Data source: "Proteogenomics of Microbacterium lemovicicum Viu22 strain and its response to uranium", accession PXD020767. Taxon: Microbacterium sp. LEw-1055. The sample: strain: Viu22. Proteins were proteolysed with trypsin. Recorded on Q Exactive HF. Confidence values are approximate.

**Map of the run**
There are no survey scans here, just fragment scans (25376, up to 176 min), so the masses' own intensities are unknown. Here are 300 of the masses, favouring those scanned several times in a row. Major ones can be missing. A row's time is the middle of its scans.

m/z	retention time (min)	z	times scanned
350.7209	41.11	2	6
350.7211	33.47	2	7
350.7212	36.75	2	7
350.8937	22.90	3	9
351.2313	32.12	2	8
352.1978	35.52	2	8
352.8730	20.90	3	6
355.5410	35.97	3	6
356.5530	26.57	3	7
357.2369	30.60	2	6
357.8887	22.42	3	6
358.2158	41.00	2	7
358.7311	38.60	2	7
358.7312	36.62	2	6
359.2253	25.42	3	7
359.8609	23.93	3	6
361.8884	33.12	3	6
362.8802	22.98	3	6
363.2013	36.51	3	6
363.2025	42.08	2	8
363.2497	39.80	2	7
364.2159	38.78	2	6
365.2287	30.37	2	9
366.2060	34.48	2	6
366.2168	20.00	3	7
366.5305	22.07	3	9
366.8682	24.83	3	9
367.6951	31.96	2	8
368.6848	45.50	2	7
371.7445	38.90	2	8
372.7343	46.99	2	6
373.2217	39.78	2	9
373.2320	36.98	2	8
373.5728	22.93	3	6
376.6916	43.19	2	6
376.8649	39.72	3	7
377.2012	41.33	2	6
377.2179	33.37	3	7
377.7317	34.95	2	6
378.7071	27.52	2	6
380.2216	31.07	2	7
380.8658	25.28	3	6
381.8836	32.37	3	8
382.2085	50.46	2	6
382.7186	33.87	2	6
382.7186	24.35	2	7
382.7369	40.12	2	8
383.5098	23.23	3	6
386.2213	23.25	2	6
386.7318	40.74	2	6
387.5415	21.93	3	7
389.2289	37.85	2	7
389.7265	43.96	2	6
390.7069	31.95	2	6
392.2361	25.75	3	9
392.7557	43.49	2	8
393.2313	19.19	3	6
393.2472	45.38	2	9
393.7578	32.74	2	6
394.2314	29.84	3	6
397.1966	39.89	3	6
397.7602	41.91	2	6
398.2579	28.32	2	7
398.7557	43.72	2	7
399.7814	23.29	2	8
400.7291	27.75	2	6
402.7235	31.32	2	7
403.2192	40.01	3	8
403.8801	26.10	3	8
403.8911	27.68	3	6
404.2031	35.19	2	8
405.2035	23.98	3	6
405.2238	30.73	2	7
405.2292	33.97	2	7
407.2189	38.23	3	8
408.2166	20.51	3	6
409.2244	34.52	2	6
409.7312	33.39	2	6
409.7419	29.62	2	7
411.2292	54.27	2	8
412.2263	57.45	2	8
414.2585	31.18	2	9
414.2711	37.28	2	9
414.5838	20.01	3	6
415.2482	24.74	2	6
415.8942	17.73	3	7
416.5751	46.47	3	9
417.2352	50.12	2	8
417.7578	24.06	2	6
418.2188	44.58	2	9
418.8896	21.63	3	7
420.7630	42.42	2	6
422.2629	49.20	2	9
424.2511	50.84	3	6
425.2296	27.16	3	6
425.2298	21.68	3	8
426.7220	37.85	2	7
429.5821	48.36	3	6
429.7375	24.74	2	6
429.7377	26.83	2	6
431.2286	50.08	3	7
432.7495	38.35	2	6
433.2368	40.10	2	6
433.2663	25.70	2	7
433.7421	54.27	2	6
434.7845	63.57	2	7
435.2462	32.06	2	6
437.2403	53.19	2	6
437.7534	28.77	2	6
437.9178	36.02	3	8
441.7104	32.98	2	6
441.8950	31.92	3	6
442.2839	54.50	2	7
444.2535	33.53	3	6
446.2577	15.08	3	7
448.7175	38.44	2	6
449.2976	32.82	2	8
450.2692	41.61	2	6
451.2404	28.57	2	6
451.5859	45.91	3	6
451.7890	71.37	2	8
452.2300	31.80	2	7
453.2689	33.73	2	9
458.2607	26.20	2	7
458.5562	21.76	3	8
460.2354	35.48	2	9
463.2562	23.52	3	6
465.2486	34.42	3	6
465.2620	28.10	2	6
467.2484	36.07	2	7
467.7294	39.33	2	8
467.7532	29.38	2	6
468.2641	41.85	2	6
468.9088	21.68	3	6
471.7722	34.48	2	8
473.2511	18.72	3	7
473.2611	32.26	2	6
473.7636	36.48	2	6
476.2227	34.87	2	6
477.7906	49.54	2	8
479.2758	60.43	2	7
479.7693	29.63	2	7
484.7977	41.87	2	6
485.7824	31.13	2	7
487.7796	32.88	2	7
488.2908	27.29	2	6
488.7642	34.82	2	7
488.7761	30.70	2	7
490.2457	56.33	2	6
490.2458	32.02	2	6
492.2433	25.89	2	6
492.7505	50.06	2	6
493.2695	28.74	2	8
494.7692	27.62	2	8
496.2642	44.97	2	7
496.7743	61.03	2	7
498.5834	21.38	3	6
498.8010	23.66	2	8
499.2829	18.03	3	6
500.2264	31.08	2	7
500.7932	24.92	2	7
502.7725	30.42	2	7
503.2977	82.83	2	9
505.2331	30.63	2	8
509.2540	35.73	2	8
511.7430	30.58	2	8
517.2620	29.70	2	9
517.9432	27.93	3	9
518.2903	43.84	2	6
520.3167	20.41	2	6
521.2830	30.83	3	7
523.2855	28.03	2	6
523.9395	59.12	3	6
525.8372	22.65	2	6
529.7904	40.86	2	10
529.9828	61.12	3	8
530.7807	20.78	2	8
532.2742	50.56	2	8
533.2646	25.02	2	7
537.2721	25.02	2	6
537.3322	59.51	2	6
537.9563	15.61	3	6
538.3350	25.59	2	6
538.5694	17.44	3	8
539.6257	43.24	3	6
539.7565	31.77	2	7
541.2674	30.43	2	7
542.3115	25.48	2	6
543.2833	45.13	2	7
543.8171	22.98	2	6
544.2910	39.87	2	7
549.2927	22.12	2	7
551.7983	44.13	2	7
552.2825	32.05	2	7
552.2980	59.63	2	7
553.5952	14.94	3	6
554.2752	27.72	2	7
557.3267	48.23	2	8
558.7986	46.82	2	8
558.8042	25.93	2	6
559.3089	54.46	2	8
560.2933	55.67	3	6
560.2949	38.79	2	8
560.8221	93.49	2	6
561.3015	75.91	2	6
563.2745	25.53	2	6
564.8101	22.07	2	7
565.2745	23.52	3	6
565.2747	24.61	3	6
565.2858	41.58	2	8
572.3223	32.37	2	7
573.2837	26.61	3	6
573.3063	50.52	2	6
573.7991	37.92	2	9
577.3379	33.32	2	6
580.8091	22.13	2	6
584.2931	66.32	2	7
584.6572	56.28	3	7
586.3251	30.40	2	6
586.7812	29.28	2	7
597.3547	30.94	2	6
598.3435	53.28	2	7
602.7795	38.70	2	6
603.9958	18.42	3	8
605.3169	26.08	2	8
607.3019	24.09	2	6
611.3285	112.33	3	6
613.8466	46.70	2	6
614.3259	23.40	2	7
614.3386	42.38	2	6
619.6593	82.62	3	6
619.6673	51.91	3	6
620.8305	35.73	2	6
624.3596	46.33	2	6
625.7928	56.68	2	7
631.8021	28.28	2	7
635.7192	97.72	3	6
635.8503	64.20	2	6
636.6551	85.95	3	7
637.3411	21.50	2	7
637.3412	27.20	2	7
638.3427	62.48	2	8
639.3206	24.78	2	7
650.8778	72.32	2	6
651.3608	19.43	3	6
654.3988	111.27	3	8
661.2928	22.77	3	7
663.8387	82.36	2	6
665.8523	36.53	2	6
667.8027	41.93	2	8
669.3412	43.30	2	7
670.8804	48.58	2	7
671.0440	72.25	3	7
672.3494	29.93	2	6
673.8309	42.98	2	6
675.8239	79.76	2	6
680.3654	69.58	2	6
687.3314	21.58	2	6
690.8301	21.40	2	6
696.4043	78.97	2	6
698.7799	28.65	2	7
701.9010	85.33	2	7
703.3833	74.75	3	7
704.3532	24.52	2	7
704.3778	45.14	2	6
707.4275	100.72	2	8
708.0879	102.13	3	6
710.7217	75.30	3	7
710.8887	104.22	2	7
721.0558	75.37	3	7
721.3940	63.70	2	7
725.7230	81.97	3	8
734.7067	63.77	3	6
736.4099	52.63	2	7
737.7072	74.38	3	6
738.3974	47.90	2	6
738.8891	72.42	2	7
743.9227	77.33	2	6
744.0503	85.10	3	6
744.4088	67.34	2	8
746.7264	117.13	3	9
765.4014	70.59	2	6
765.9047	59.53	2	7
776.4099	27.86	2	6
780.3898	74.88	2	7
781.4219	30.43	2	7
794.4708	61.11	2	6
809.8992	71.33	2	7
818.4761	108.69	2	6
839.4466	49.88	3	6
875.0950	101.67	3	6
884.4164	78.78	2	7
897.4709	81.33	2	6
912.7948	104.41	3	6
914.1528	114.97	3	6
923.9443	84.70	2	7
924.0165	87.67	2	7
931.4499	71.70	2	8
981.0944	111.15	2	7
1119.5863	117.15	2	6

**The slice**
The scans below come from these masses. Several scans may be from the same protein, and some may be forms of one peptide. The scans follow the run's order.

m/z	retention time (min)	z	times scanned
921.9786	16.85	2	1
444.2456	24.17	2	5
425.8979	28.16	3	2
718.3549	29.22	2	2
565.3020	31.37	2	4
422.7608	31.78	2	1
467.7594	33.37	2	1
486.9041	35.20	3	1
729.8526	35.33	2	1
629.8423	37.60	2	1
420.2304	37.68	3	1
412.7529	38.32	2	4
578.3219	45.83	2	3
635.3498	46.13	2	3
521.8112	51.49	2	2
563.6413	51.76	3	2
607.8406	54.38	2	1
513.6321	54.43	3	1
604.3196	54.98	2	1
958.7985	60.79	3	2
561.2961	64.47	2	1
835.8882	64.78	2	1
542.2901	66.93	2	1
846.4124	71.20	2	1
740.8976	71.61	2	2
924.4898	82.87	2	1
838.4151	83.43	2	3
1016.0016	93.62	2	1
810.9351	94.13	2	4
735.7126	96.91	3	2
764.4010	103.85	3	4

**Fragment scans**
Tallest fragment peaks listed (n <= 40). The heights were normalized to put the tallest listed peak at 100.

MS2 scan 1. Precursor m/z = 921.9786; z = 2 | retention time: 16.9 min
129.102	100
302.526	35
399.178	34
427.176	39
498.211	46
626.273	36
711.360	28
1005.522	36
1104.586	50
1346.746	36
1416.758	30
Assigned peaks: 129.102 is y1-H2O; 1104.586 is y12; 498.211 is b5; 427.176 is b4; 626.273 is b7; 1005.522 is y11; 399.178 is a4; 1416.758 is y16
Sequences that fit:
1) TMGHAGAIVSGSAGTAQAKK (confidence 0.90)

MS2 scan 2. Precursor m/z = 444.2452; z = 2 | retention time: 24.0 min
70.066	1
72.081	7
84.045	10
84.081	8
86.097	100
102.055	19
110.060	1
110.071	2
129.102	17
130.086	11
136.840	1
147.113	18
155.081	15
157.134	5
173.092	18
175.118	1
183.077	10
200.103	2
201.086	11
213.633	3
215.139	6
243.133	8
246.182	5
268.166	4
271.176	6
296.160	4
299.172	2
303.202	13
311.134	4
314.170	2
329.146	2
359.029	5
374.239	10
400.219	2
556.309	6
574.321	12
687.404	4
Assigned peaks: 86.097 is imm L/I; 102.055 is a1; 173.092 is a2; 147.113 is y1; 129.102 is y1-H2O; 303.202 is y3; 574.321 is y6; 130.086 is y1-NH3; 201.086 is b2; 183.077 is b2-H2O; 84.045 is imm E-H2O; 374.239 is y4; 243.133 is int. LE; 84.081 is imm K-NH3; 72.081 is imm V; 556.309 is y6-H2O; 215.139 is int. LE-CO; 246.182 is y2; 296.160 is b3-H2O; 687.404 is y7; 200.103 is int. AAG; 299.172 is int. AAGV; 329.146 is int. EAAG; 314.170 is b3
Sequences that fit:
1) EALEAAGVK (confidence 0.99)

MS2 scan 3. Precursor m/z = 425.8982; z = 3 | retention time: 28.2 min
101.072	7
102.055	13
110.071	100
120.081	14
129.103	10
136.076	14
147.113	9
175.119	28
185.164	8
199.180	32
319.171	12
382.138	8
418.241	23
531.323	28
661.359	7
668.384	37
Assigned peaks: 110.071 is imm H; 668.384 is y6; 199.180 is a2; 531.323 is y5; 175.119 is y1; 418.241 is y4; 102.055 is imm E; 319.171 is y3; 382.138 is int. DEH
Sequences that fit:
1) LLDEHHLVGSR (confidence 0.99)

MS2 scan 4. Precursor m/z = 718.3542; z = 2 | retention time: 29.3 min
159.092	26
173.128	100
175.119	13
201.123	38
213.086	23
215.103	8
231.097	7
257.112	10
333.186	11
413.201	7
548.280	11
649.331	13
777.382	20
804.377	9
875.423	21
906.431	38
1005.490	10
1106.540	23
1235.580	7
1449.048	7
Assigned peaks: 173.128 is a2; 906.431 is y8; 201.123 is b2; 1106.540 is y10; 213.086 is int. ET-H2O; 777.382 is y7; 175.119 is y1; 649.331 is y6; 333.186 is y3; 548.280 is y5; 1005.490 is y9; 231.097 is int. ET; 1235.580 is y11; 413.201 is b4-H2O
Sequences that fit:
1) SLETVEQTSQTGR (confidence 0.99)

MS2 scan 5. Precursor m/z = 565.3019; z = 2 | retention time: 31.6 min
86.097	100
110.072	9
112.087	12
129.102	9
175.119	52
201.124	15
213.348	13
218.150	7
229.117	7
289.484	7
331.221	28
Assigned peaks: 86.097 is imm L/I; 175.119 is y1; 331.221 is y2; 201.124 is a2; 112.087 is imm R-NH3; 229.117 is b2
Sequences that fit:
1) IDIENVDRR (confidence 0.90)

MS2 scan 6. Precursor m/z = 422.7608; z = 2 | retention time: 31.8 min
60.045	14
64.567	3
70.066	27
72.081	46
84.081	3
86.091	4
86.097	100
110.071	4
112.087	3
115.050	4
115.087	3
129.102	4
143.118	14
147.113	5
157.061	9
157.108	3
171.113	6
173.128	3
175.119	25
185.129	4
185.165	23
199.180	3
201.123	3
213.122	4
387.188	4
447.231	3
Assigned peaks: none
Sequences that fit: no confident match

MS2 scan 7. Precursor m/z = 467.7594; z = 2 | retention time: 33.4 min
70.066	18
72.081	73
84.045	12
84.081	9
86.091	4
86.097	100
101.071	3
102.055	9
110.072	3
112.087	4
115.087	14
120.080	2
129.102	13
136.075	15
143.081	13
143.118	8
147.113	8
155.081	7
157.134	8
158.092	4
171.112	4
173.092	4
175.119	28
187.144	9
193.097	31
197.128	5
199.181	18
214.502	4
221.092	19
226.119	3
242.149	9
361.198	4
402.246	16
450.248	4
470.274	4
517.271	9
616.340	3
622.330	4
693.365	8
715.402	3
Assigned peaks: 72.081 is imm V; 175.119 is y1; 115.087 is a2; 143.081 is b2; 242.149 is b3; 693.365 is y7; 158.092 is y1-NH3; 450.248 is y4; 112.087 is imm R-NH3; 622.330 is y6; 120.080 is imm F
Sequences that fit:
1) AAVATAFAGR (confidence 0.98)

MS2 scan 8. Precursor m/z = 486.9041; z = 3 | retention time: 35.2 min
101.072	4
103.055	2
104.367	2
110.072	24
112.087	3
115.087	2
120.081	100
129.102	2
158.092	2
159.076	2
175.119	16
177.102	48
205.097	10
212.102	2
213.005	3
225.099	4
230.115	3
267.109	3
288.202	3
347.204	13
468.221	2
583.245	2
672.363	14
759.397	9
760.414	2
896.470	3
Assigned peaks: 120.081 is imm F; 177.102 is a2; 110.072 is imm H; 175.119 is y1; 672.363 is y6; 347.204 is y3; 205.097 is b2; 759.397 is y7; 225.099 is int. HS; 230.115 is int. GAT; 267.109 is int. EH; 112.087 is imm R-NH3; 896.470 is y8; 158.092 is y1-NH3; 212.102 is int. GAT-H2O
Sequences that fit:
1) GFGATEHSPIDATR (confidence 0.90)

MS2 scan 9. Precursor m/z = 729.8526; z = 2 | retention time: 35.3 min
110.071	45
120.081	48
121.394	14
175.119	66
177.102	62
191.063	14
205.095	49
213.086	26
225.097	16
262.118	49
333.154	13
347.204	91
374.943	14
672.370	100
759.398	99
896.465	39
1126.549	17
Same neutral mass as scan 8, in a different charge state and at about the same time. Recurring here: scan 8's b2, y1, y3, y6, y7 and y8.
Assigned peaks: 672.370 is y6; 759.398 is y7; 347.204 is y3; 175.119 is y1; 177.102 is a2; 262.118 is b3; 205.095 is b2; 120.081 is imm F; 110.071 is imm H; 896.465 is y8; 1126.549 is y10; 225.097 is int. HS; 333.154 is b4
Sequences that fit:
1) GFGATEHSPIDATR (confidence 0.99)

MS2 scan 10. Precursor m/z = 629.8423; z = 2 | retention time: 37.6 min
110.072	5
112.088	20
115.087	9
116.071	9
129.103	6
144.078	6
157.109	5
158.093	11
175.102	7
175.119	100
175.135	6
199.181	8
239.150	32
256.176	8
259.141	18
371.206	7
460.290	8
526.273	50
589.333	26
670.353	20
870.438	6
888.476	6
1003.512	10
Assigned peaks: 175.119 is y1; 239.150 is b2-NH3; 589.333 is y5; 112.088 is imm R-NH3; 670.353 is b6; 259.141 is y2-NH3; 158.093 is y1-NH3; 1003.512 is y9; 460.290 is y4; 256.176 is b2; 371.206 is b3; 870.438 is b8; 888.476 is y8; 157.109 is y1-H2O
Sequences that fit:
1) VRDALDEAITR (confidence 0.99)

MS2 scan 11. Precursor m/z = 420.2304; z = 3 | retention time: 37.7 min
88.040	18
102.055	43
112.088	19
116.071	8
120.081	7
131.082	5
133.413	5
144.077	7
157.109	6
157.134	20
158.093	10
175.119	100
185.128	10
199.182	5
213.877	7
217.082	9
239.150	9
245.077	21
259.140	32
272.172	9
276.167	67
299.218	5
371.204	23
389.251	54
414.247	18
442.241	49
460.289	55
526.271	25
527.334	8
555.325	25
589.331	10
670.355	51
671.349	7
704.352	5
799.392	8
The same neutral mass as scan 10, in a different charge state and at about the same time. Shared peaks include that scan's b3, b6, y1, y4 and y5.
Assigned peaks: 175.119 is y1; 276.167 is y2; 460.289 is y4; 389.251 is y3; 670.355 is b6; 442.241 is b4; 102.055 is imm E; 259.140 is y2-NH3; 555.325 is b5; 371.204 is b3; 245.077 is int. DE; 157.134 is int. AL-CO; 112.088 is imm R-NH3; 88.040 is imm D; 414.247 is a4; 589.331 is y5; 185.128 is int. AL; 158.093 is y1-NH3; 239.150 is b2-NH3; 217.082 is int. DE-CO; 799.392 is b7; 527.334 is a5; 120.081 is b2-NH3^2; 157.109 is y1-H2O; 704.352 is y6
Sequences that fit:
1) VRDALDEAITR (confidence 0.99)

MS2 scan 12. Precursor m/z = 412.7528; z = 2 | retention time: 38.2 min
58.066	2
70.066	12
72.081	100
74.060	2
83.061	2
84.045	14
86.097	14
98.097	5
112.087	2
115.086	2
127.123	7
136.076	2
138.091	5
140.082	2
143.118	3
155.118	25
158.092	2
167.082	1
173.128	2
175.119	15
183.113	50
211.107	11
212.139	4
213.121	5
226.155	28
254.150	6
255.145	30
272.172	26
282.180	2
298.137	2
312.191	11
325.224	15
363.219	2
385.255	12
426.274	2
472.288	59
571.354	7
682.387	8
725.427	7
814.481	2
Assigned peaks: 255.145 is y2-NH3; 272.172 is y2; 175.119 is y1; 86.097 is imm L/I; 70.066 is imm P; 385.255 is y3; 74.060 is imm T; 112.087 is imm R-NH3; 158.092 is y1-NH3
Sequences that fit:
1) LATPGLPR (confidence 0.35)
2) another sequence or form (confidence 0.65)

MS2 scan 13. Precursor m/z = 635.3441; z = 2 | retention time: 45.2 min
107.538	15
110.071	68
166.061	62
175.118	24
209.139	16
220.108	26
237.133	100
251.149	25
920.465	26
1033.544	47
Assigned peaks: 237.133 is b2; 110.071 is imm H; 1033.544 is y9; 920.465 is y8; 251.149 is int. HL; 175.118 is y1; 209.139 is a2
Sequences that fit:
1) VHLTLSDSEIR (confidence 0.90)

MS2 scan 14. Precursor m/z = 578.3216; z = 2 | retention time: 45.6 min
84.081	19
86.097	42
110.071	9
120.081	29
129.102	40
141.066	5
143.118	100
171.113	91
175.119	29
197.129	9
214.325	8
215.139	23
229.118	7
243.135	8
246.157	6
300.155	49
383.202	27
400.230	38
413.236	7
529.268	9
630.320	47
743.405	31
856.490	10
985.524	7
Assigned peaks: 143.118 is a2; 171.113 is b2; 300.155 is b3; 630.320 is y5; 86.097 is imm L/I; 400.230 is y3; 743.405 is y6; 175.119 is y1; 383.202 is y3-NH3; 215.139 is int. IT; 856.490 is y7; 529.268 is y4; 197.129 is int. IT-H2O; 243.135 is int. EL; 985.524 is y8; 229.118 is int. VE; 413.236 is b4
Sequences that fit:
1) AVELITEPQR (confidence 0.99)

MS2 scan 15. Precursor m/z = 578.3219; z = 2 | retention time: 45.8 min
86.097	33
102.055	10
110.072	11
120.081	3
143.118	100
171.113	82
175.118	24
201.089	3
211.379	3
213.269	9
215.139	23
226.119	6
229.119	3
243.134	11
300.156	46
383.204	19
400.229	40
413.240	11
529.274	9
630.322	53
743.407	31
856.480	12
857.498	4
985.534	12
Same precursor as scan 14 and at about the same time. Recurring here: scan 14's b4, y1, y3, y4, y5, y6, y7 and y8.
Assigned peaks: 143.118 is a2; 171.113 is b2; 630.322 is y5; 300.156 is b3; 400.229 is y3; 86.097 is imm L/I; 743.407 is y6; 175.118 is y1; 215.139 is int. IT; 383.204 is y3-NH3; 856.480 is y7; 985.534 is y8; 413.240 is b4; 243.134 is int. EL; 102.055 is imm E; 529.274 is y4; 226.119 is int. PQ; 229.119 is int. VE
Sequences that fit:
1) AVELITEPQR (confidence 0.99)

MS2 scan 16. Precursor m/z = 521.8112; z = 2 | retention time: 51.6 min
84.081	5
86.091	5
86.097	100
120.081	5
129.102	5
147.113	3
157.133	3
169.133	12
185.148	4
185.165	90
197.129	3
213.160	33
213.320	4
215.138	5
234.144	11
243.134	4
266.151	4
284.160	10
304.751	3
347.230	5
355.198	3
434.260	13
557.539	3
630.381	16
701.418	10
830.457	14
Assigned peaks: 86.097 is imm L/I; 185.165 is a2; 213.160 is b2; 630.381 is y6; 830.457 is y8; 434.260 is y4; 169.133 is int. PV-CO; 234.144 is y2; 701.418 is y7; 284.160 is int. PVS; 129.102 is y1-H2O; 84.081 is imm K-NH3; 215.138 is int. LE-CO; 347.230 is y3; 243.134 is int. LE; 266.151 is int. PVS-H2O; 197.129 is int. PV; 355.198 is int. APVS; 147.113 is y1
Sequences that fit:
1) VLEAPVSLSK (confidence 0.99)

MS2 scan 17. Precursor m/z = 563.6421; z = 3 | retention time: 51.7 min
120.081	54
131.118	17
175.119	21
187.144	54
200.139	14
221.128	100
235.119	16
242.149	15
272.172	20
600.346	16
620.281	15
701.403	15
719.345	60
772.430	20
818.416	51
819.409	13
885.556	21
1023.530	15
Assigned peaks: 719.345 is b6; 818.416 is b7; 175.119 is y1; 272.172 is y2; 772.430 is y8; 600.346 is y6; 620.281 is b5
Sequences that fit:
1) NRYDAVVVATGATVPR (confidence 0.99)

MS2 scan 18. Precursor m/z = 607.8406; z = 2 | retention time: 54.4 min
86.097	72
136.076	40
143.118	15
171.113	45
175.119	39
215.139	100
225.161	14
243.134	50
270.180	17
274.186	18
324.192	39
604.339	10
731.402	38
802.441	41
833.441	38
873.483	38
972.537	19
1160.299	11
Assigned peaks: 215.139 is a2; 86.097 is imm L/I; 243.134 is b2; 171.113 is int. VA; 802.441 is y8; 324.192 is b3-H2O; 175.119 is y1; 731.402 is y7; 873.483 is y9; 972.537 is y10; 274.186 is y2; 143.118 is int. VA-CO
Sequences that fit:
1) EIVAAGTLGEVR (confidence 0.99)

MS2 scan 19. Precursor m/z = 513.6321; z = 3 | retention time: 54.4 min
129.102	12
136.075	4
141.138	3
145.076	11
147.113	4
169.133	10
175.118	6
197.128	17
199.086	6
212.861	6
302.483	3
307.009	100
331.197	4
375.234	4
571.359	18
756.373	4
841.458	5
Assigned peaks: 571.359 is y5; 175.118 is y1; 136.075 is imm Y; 756.373 is b7; 375.234 is y3
Sequences that fit:
1) GRPNAPYLVPVTVR (confidence 0.90)

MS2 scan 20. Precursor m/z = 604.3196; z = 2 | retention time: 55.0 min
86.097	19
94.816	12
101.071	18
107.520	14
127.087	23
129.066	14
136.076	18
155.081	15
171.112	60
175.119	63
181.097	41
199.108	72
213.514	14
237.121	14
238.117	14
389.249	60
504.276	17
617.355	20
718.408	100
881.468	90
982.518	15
Assigned peaks: 718.408 is y6; 881.468 is y7; 199.108 is int. PT; 175.119 is y1; 171.112 is int. PT-CO; 389.249 is y3; 181.097 is int. PT-H2O; 127.087 is int. GP-CO; 617.355 is y5; 86.097 is imm L/I; 136.076 is imm Y; 101.071 is a2; 504.276 is y4; 982.518 is y8; 155.081 is int. GP; 129.066 is b2
Sequences that fit:
1) AGPTYTIDTLR (confidence 0.99)

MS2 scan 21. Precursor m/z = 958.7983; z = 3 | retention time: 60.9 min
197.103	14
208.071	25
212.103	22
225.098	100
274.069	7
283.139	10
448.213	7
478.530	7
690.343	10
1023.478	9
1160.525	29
Assigned peaks: 225.098 is b2; 1160.525 is y10; 212.103 is int. PN; 197.103 is a2; 690.343 is y6; 283.139 is int. PNA; 1023.478 is y9; 448.213 is y4
Sequences that fit:
1) SHPNAGETVTLAATAGHVHAFDIESGER (confidence 0.60)
2) another sequence or form (confidence 0.40)

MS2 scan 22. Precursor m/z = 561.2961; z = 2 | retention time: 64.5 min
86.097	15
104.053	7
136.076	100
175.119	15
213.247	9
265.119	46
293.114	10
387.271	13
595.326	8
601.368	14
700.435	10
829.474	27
Assigned peaks: 136.076 is imm Y; 265.119 is a2; 829.474 is y7; 175.119 is y1; 86.097 is imm L/I; 601.368 is y5; 387.271 is y3; 293.114 is b2; 700.435 is y6
Sequences that fit:
1) YEEVVDLVR (confidence 0.99)

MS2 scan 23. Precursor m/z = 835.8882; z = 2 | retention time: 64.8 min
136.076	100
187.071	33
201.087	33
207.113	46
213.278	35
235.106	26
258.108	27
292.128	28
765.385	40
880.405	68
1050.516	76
Assigned peaks: 136.076 is imm Y; 1050.516 is y10; 880.405 is y8; 207.113 is a2; 765.385 is y7; 201.087 is int. EA; 187.071 is int. GE; 292.128 is b3; 258.108 is int. GEA; 235.106 is b2
Sequences that fit:
1) AYGEAEGIDATEFAAR (confidence 0.90)

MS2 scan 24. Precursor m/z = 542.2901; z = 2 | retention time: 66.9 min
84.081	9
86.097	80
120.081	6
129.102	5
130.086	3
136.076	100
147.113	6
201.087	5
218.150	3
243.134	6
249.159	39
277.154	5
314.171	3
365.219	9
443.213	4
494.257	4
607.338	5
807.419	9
Assigned peaks: 136.076 is imm Y; 86.097 is imm L/I; 249.159 is a2; 84.081 is imm K-NH3; 807.419 is y7; 365.219 is y3; 147.113 is y1; 243.134 is int. EL; 120.081 is imm F; 277.154 is b2; 129.102 is y1-H2O; 607.338 is y5; 201.087 is int. AE; 443.213 is int. AELE; 494.257 is y4; 130.086 is y1-NH3; 314.171 is int. AEL; 218.150 is y2
Sequences that fit:
1) LYAELEFAK (confidence 0.99)

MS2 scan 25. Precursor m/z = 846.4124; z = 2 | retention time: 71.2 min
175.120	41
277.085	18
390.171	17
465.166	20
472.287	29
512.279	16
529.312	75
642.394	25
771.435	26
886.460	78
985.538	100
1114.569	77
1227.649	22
Assigned peaks: 985.538 is y9; 886.460 is y8; 1114.569 is y10; 529.312 is y5; 175.120 is y1; 472.287 is y4; 771.435 is y7; 642.394 is y6; 1227.649 is y11; 465.166 is b4; 277.085 is int. M[Oxidation]E; 390.171 is int. M[Oxidation]EL; 512.279 is y5-NH3
Sequences that fit:
1) TSM[Oxidation]ELEVDEIGPSLR (confidence 0.99)

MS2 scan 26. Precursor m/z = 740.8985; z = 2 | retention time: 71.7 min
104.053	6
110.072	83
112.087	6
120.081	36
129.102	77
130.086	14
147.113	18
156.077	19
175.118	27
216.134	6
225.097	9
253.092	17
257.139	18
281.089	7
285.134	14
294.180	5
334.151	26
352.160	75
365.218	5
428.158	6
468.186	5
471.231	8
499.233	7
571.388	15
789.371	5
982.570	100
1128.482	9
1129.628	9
Assigned peaks: 982.570 is y9; 110.072 is imm H; 352.160 is b3; 120.081 is imm F; 175.118 is y1; 334.151 is b3-H2O; 257.139 is int. HF-CO; 253.092 is int. DH; 571.388 is y5; 285.134 is int. HF; 1129.628 is y10; 225.097 is int. DH-CO; 471.231 is a4; 499.233 is b4; 112.087 is imm R-NH3
Sequences that fit:
1) VDHFPAQDLLAVR (confidence 0.90)

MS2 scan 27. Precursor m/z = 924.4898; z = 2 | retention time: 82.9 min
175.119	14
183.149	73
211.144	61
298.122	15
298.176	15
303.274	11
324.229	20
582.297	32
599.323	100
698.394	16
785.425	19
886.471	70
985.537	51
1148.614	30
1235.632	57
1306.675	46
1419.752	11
Assigned peaks: 599.323 is y5; 183.149 is int. PL-CO; 886.471 is y8; 211.144 is int. PL; 1235.632 is y11; 985.537 is y9; 1306.675 is y12; 582.297 is y5-NH3; 1148.614 is y10; 324.229 is int. PLL; 785.425 is y7; 698.394 is y6; 298.176 is int. SPL; 298.122 is b3-H2O; 175.119 is y1; 1419.752 is y13
Sequences that fit:
1) MSPLLASYVTSVPAQQR (confidence 0.99)

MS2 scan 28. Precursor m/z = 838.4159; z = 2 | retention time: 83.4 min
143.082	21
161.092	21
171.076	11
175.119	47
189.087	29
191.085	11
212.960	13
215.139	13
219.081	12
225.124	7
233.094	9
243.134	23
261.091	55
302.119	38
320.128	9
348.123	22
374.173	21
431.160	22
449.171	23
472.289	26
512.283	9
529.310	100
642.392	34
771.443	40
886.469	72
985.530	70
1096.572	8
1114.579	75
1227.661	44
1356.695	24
Relative to scan 25, this peptide measures about 15.99 Da lighter. The peaks in common include that scan's y4, y5, y6, y7, y8, y9, y10 and y11. Moved by the same mass: that scan's b4 to 449.171.
Assigned peaks: 529.310 is y5; 1114.579 is y10; 886.469 is y8; 985.530 is y9; 261.091 is int. ME; 175.119 is y1; 1227.661 is y11; 771.443 is y7; 302.119 is b3-H2O; 642.392 is y6; 189.087 is b2; 472.289 is y4; 1356.695 is y12; 449.171 is b4; 243.134 is int. EL; 431.160 is b4-H2O; 348.123 is int. SME; 374.173 is int. MEL; 161.092 is a2; 215.139 is int. EL-CO; 219.081 is int. SM; 171.076 is b2-H2O; 191.085 is int. SM-CO; 320.128 is b3; 233.094 is int. ME-CO; 512.283 is y5-NH3; 1096.572 is y10-H2O; 225.124 is int. EL-H2O
Sequences that fit:
1) TSMELEVDEIGPSLR (confidence 0.99)

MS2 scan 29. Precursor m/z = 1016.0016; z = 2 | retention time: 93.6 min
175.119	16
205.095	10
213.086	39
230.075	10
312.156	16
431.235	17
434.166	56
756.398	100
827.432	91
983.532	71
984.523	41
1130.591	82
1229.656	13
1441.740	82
Assigned peaks: 756.398 is y7; 827.432 is y8; 1130.591 is y11; 1441.740 is y14; 983.532 is y10; 434.166 is int. FGND; 213.086 is int. DP; 431.235 is y4; 175.119 is y1; 312.156 is int. PDV; 1229.656 is y12; 205.095 is int. FG; 230.075 is int. ND
Sequences that fit:
1) GVFGNDPDVFGVAPVEAANR (confidence 0.90)

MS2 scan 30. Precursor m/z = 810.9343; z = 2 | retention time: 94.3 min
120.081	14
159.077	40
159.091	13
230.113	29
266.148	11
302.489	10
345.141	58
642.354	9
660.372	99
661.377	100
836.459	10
Assigned peaks: 660.372 is y6; 345.141 is b4; 159.077 is b2; 230.113 is b3; 120.081 is imm F; 266.148 is int. PPA; 642.354 is y6-H2O
Sequences that fit:
1) TGADVSIAFVPPAFTK (confidence 0.90)

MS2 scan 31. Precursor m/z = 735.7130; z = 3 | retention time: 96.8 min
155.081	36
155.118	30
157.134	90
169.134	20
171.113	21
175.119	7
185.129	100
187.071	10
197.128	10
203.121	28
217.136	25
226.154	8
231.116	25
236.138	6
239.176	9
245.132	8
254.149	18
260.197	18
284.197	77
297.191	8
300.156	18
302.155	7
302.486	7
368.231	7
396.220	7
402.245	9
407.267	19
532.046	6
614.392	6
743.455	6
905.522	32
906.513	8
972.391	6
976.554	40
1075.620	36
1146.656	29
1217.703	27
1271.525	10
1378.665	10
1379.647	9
Assigned peaks: 185.129 is b2; 157.134 is a2; 284.197 is b3; 407.267 is y3; 260.197 is y2; 300.156 is int. IGE; 1378.665 is y13; 302.155 is int. MIG
Sequences that fit:
1) AIVMIGEIGGDAEERAADFIK (confidence 0.90)

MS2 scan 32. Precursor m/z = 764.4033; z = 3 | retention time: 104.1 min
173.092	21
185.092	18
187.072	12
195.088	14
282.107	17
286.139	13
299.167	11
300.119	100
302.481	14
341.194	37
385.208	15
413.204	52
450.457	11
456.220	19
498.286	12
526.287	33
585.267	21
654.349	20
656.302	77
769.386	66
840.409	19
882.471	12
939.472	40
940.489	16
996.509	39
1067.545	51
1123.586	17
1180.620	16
Assigned peaks: 300.119 is int. PSD; 656.302 is y6; 769.386 is y7; 413.204 is int. PSDL; 1067.545 is y10; 996.509 is y9; 341.194 is y3; 526.287 is int. PSDLL; 585.267 is y5; 173.092 is b2; 654.349 is int. PSDLLQ; 456.220 is y4; 185.092 is int. PS; 282.107 is int. PSD-H2O; 1180.620 is y11; 195.088 is int. GH; 286.139 is int. GEV; 187.072 is int. GE; 882.471 is y8
Sequences that fit:
1) TAPSDLLQGEVLANLIAEDGHK (confidence 0.90)

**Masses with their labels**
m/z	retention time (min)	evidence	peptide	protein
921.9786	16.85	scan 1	TMGHAGAIVSGSAGTAQAKK	sucD
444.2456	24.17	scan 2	EALEAAGVK	sucD
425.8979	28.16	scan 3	LLDEHHLVGSR	-
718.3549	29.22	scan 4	SLETVEQTSQTGR	-
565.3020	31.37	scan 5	IDIENVDRR	-
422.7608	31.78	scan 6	unassigned	-
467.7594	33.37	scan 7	AAVATAFAGR	-
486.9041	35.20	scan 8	GFGATEHSPIDATR	-
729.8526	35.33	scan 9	GFGATEHSPIDATR	-
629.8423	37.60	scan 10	VRDALDEAITR	-
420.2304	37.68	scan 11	VRDALDEAITR	-
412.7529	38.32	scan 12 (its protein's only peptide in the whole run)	LATPGLPR (only a guess)	IS481-like element IS5564 family transposase (A0ACD4B3W6), if the peptide is right (rests on one peptide)
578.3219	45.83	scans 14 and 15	AVELITEPQR	-
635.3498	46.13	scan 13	VHLTLSDSEIR	-
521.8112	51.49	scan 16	VLEAPVSLSK	-
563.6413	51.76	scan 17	NRYDAVVVATGATVPR	-
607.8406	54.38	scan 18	EIVAAGTLGEVR	-
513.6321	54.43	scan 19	GRPNAPYLVPVTVR	-
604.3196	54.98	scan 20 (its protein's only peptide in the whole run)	AGPTYTIDTLR	nadD (rests on one peptide)
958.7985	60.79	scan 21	SHPNAGETVTLAATAGHVHAFDIESGER (uncertain)	-
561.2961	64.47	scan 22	YEEVVDLVR	-
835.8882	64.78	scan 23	AYGEAEGIDATEFAAR	-
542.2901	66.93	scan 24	LYAELEFAK	-
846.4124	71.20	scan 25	TSM[Oxidation]ELEVDEIGPSLR	-
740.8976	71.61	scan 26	VDHFPAQDLLAVR	-
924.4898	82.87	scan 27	MSPLLASYVTSVPAQQR	-
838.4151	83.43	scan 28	TSMELEVDEIGPSLR	-
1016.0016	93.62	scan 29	GVFGNDPDVFGVAPVEAANR	-
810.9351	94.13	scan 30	TGADVSIAFVPPAFTK	sucD
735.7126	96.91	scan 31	AIVMIGEIGGDAEERAADFIK	sucD
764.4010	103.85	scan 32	TAPSDLLQGEVLANLIAEDGHK	-

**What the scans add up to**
- Scans 1, 2, 30 and 31: 4 peptides of Succinate--CoA ligase [ADP-forming] subunit alpha (sucD, A0A4Y3QIE1, Microbacterium testaceum). These scans cover residues 73-88, 212-232 and 253-281 of its 300 residues.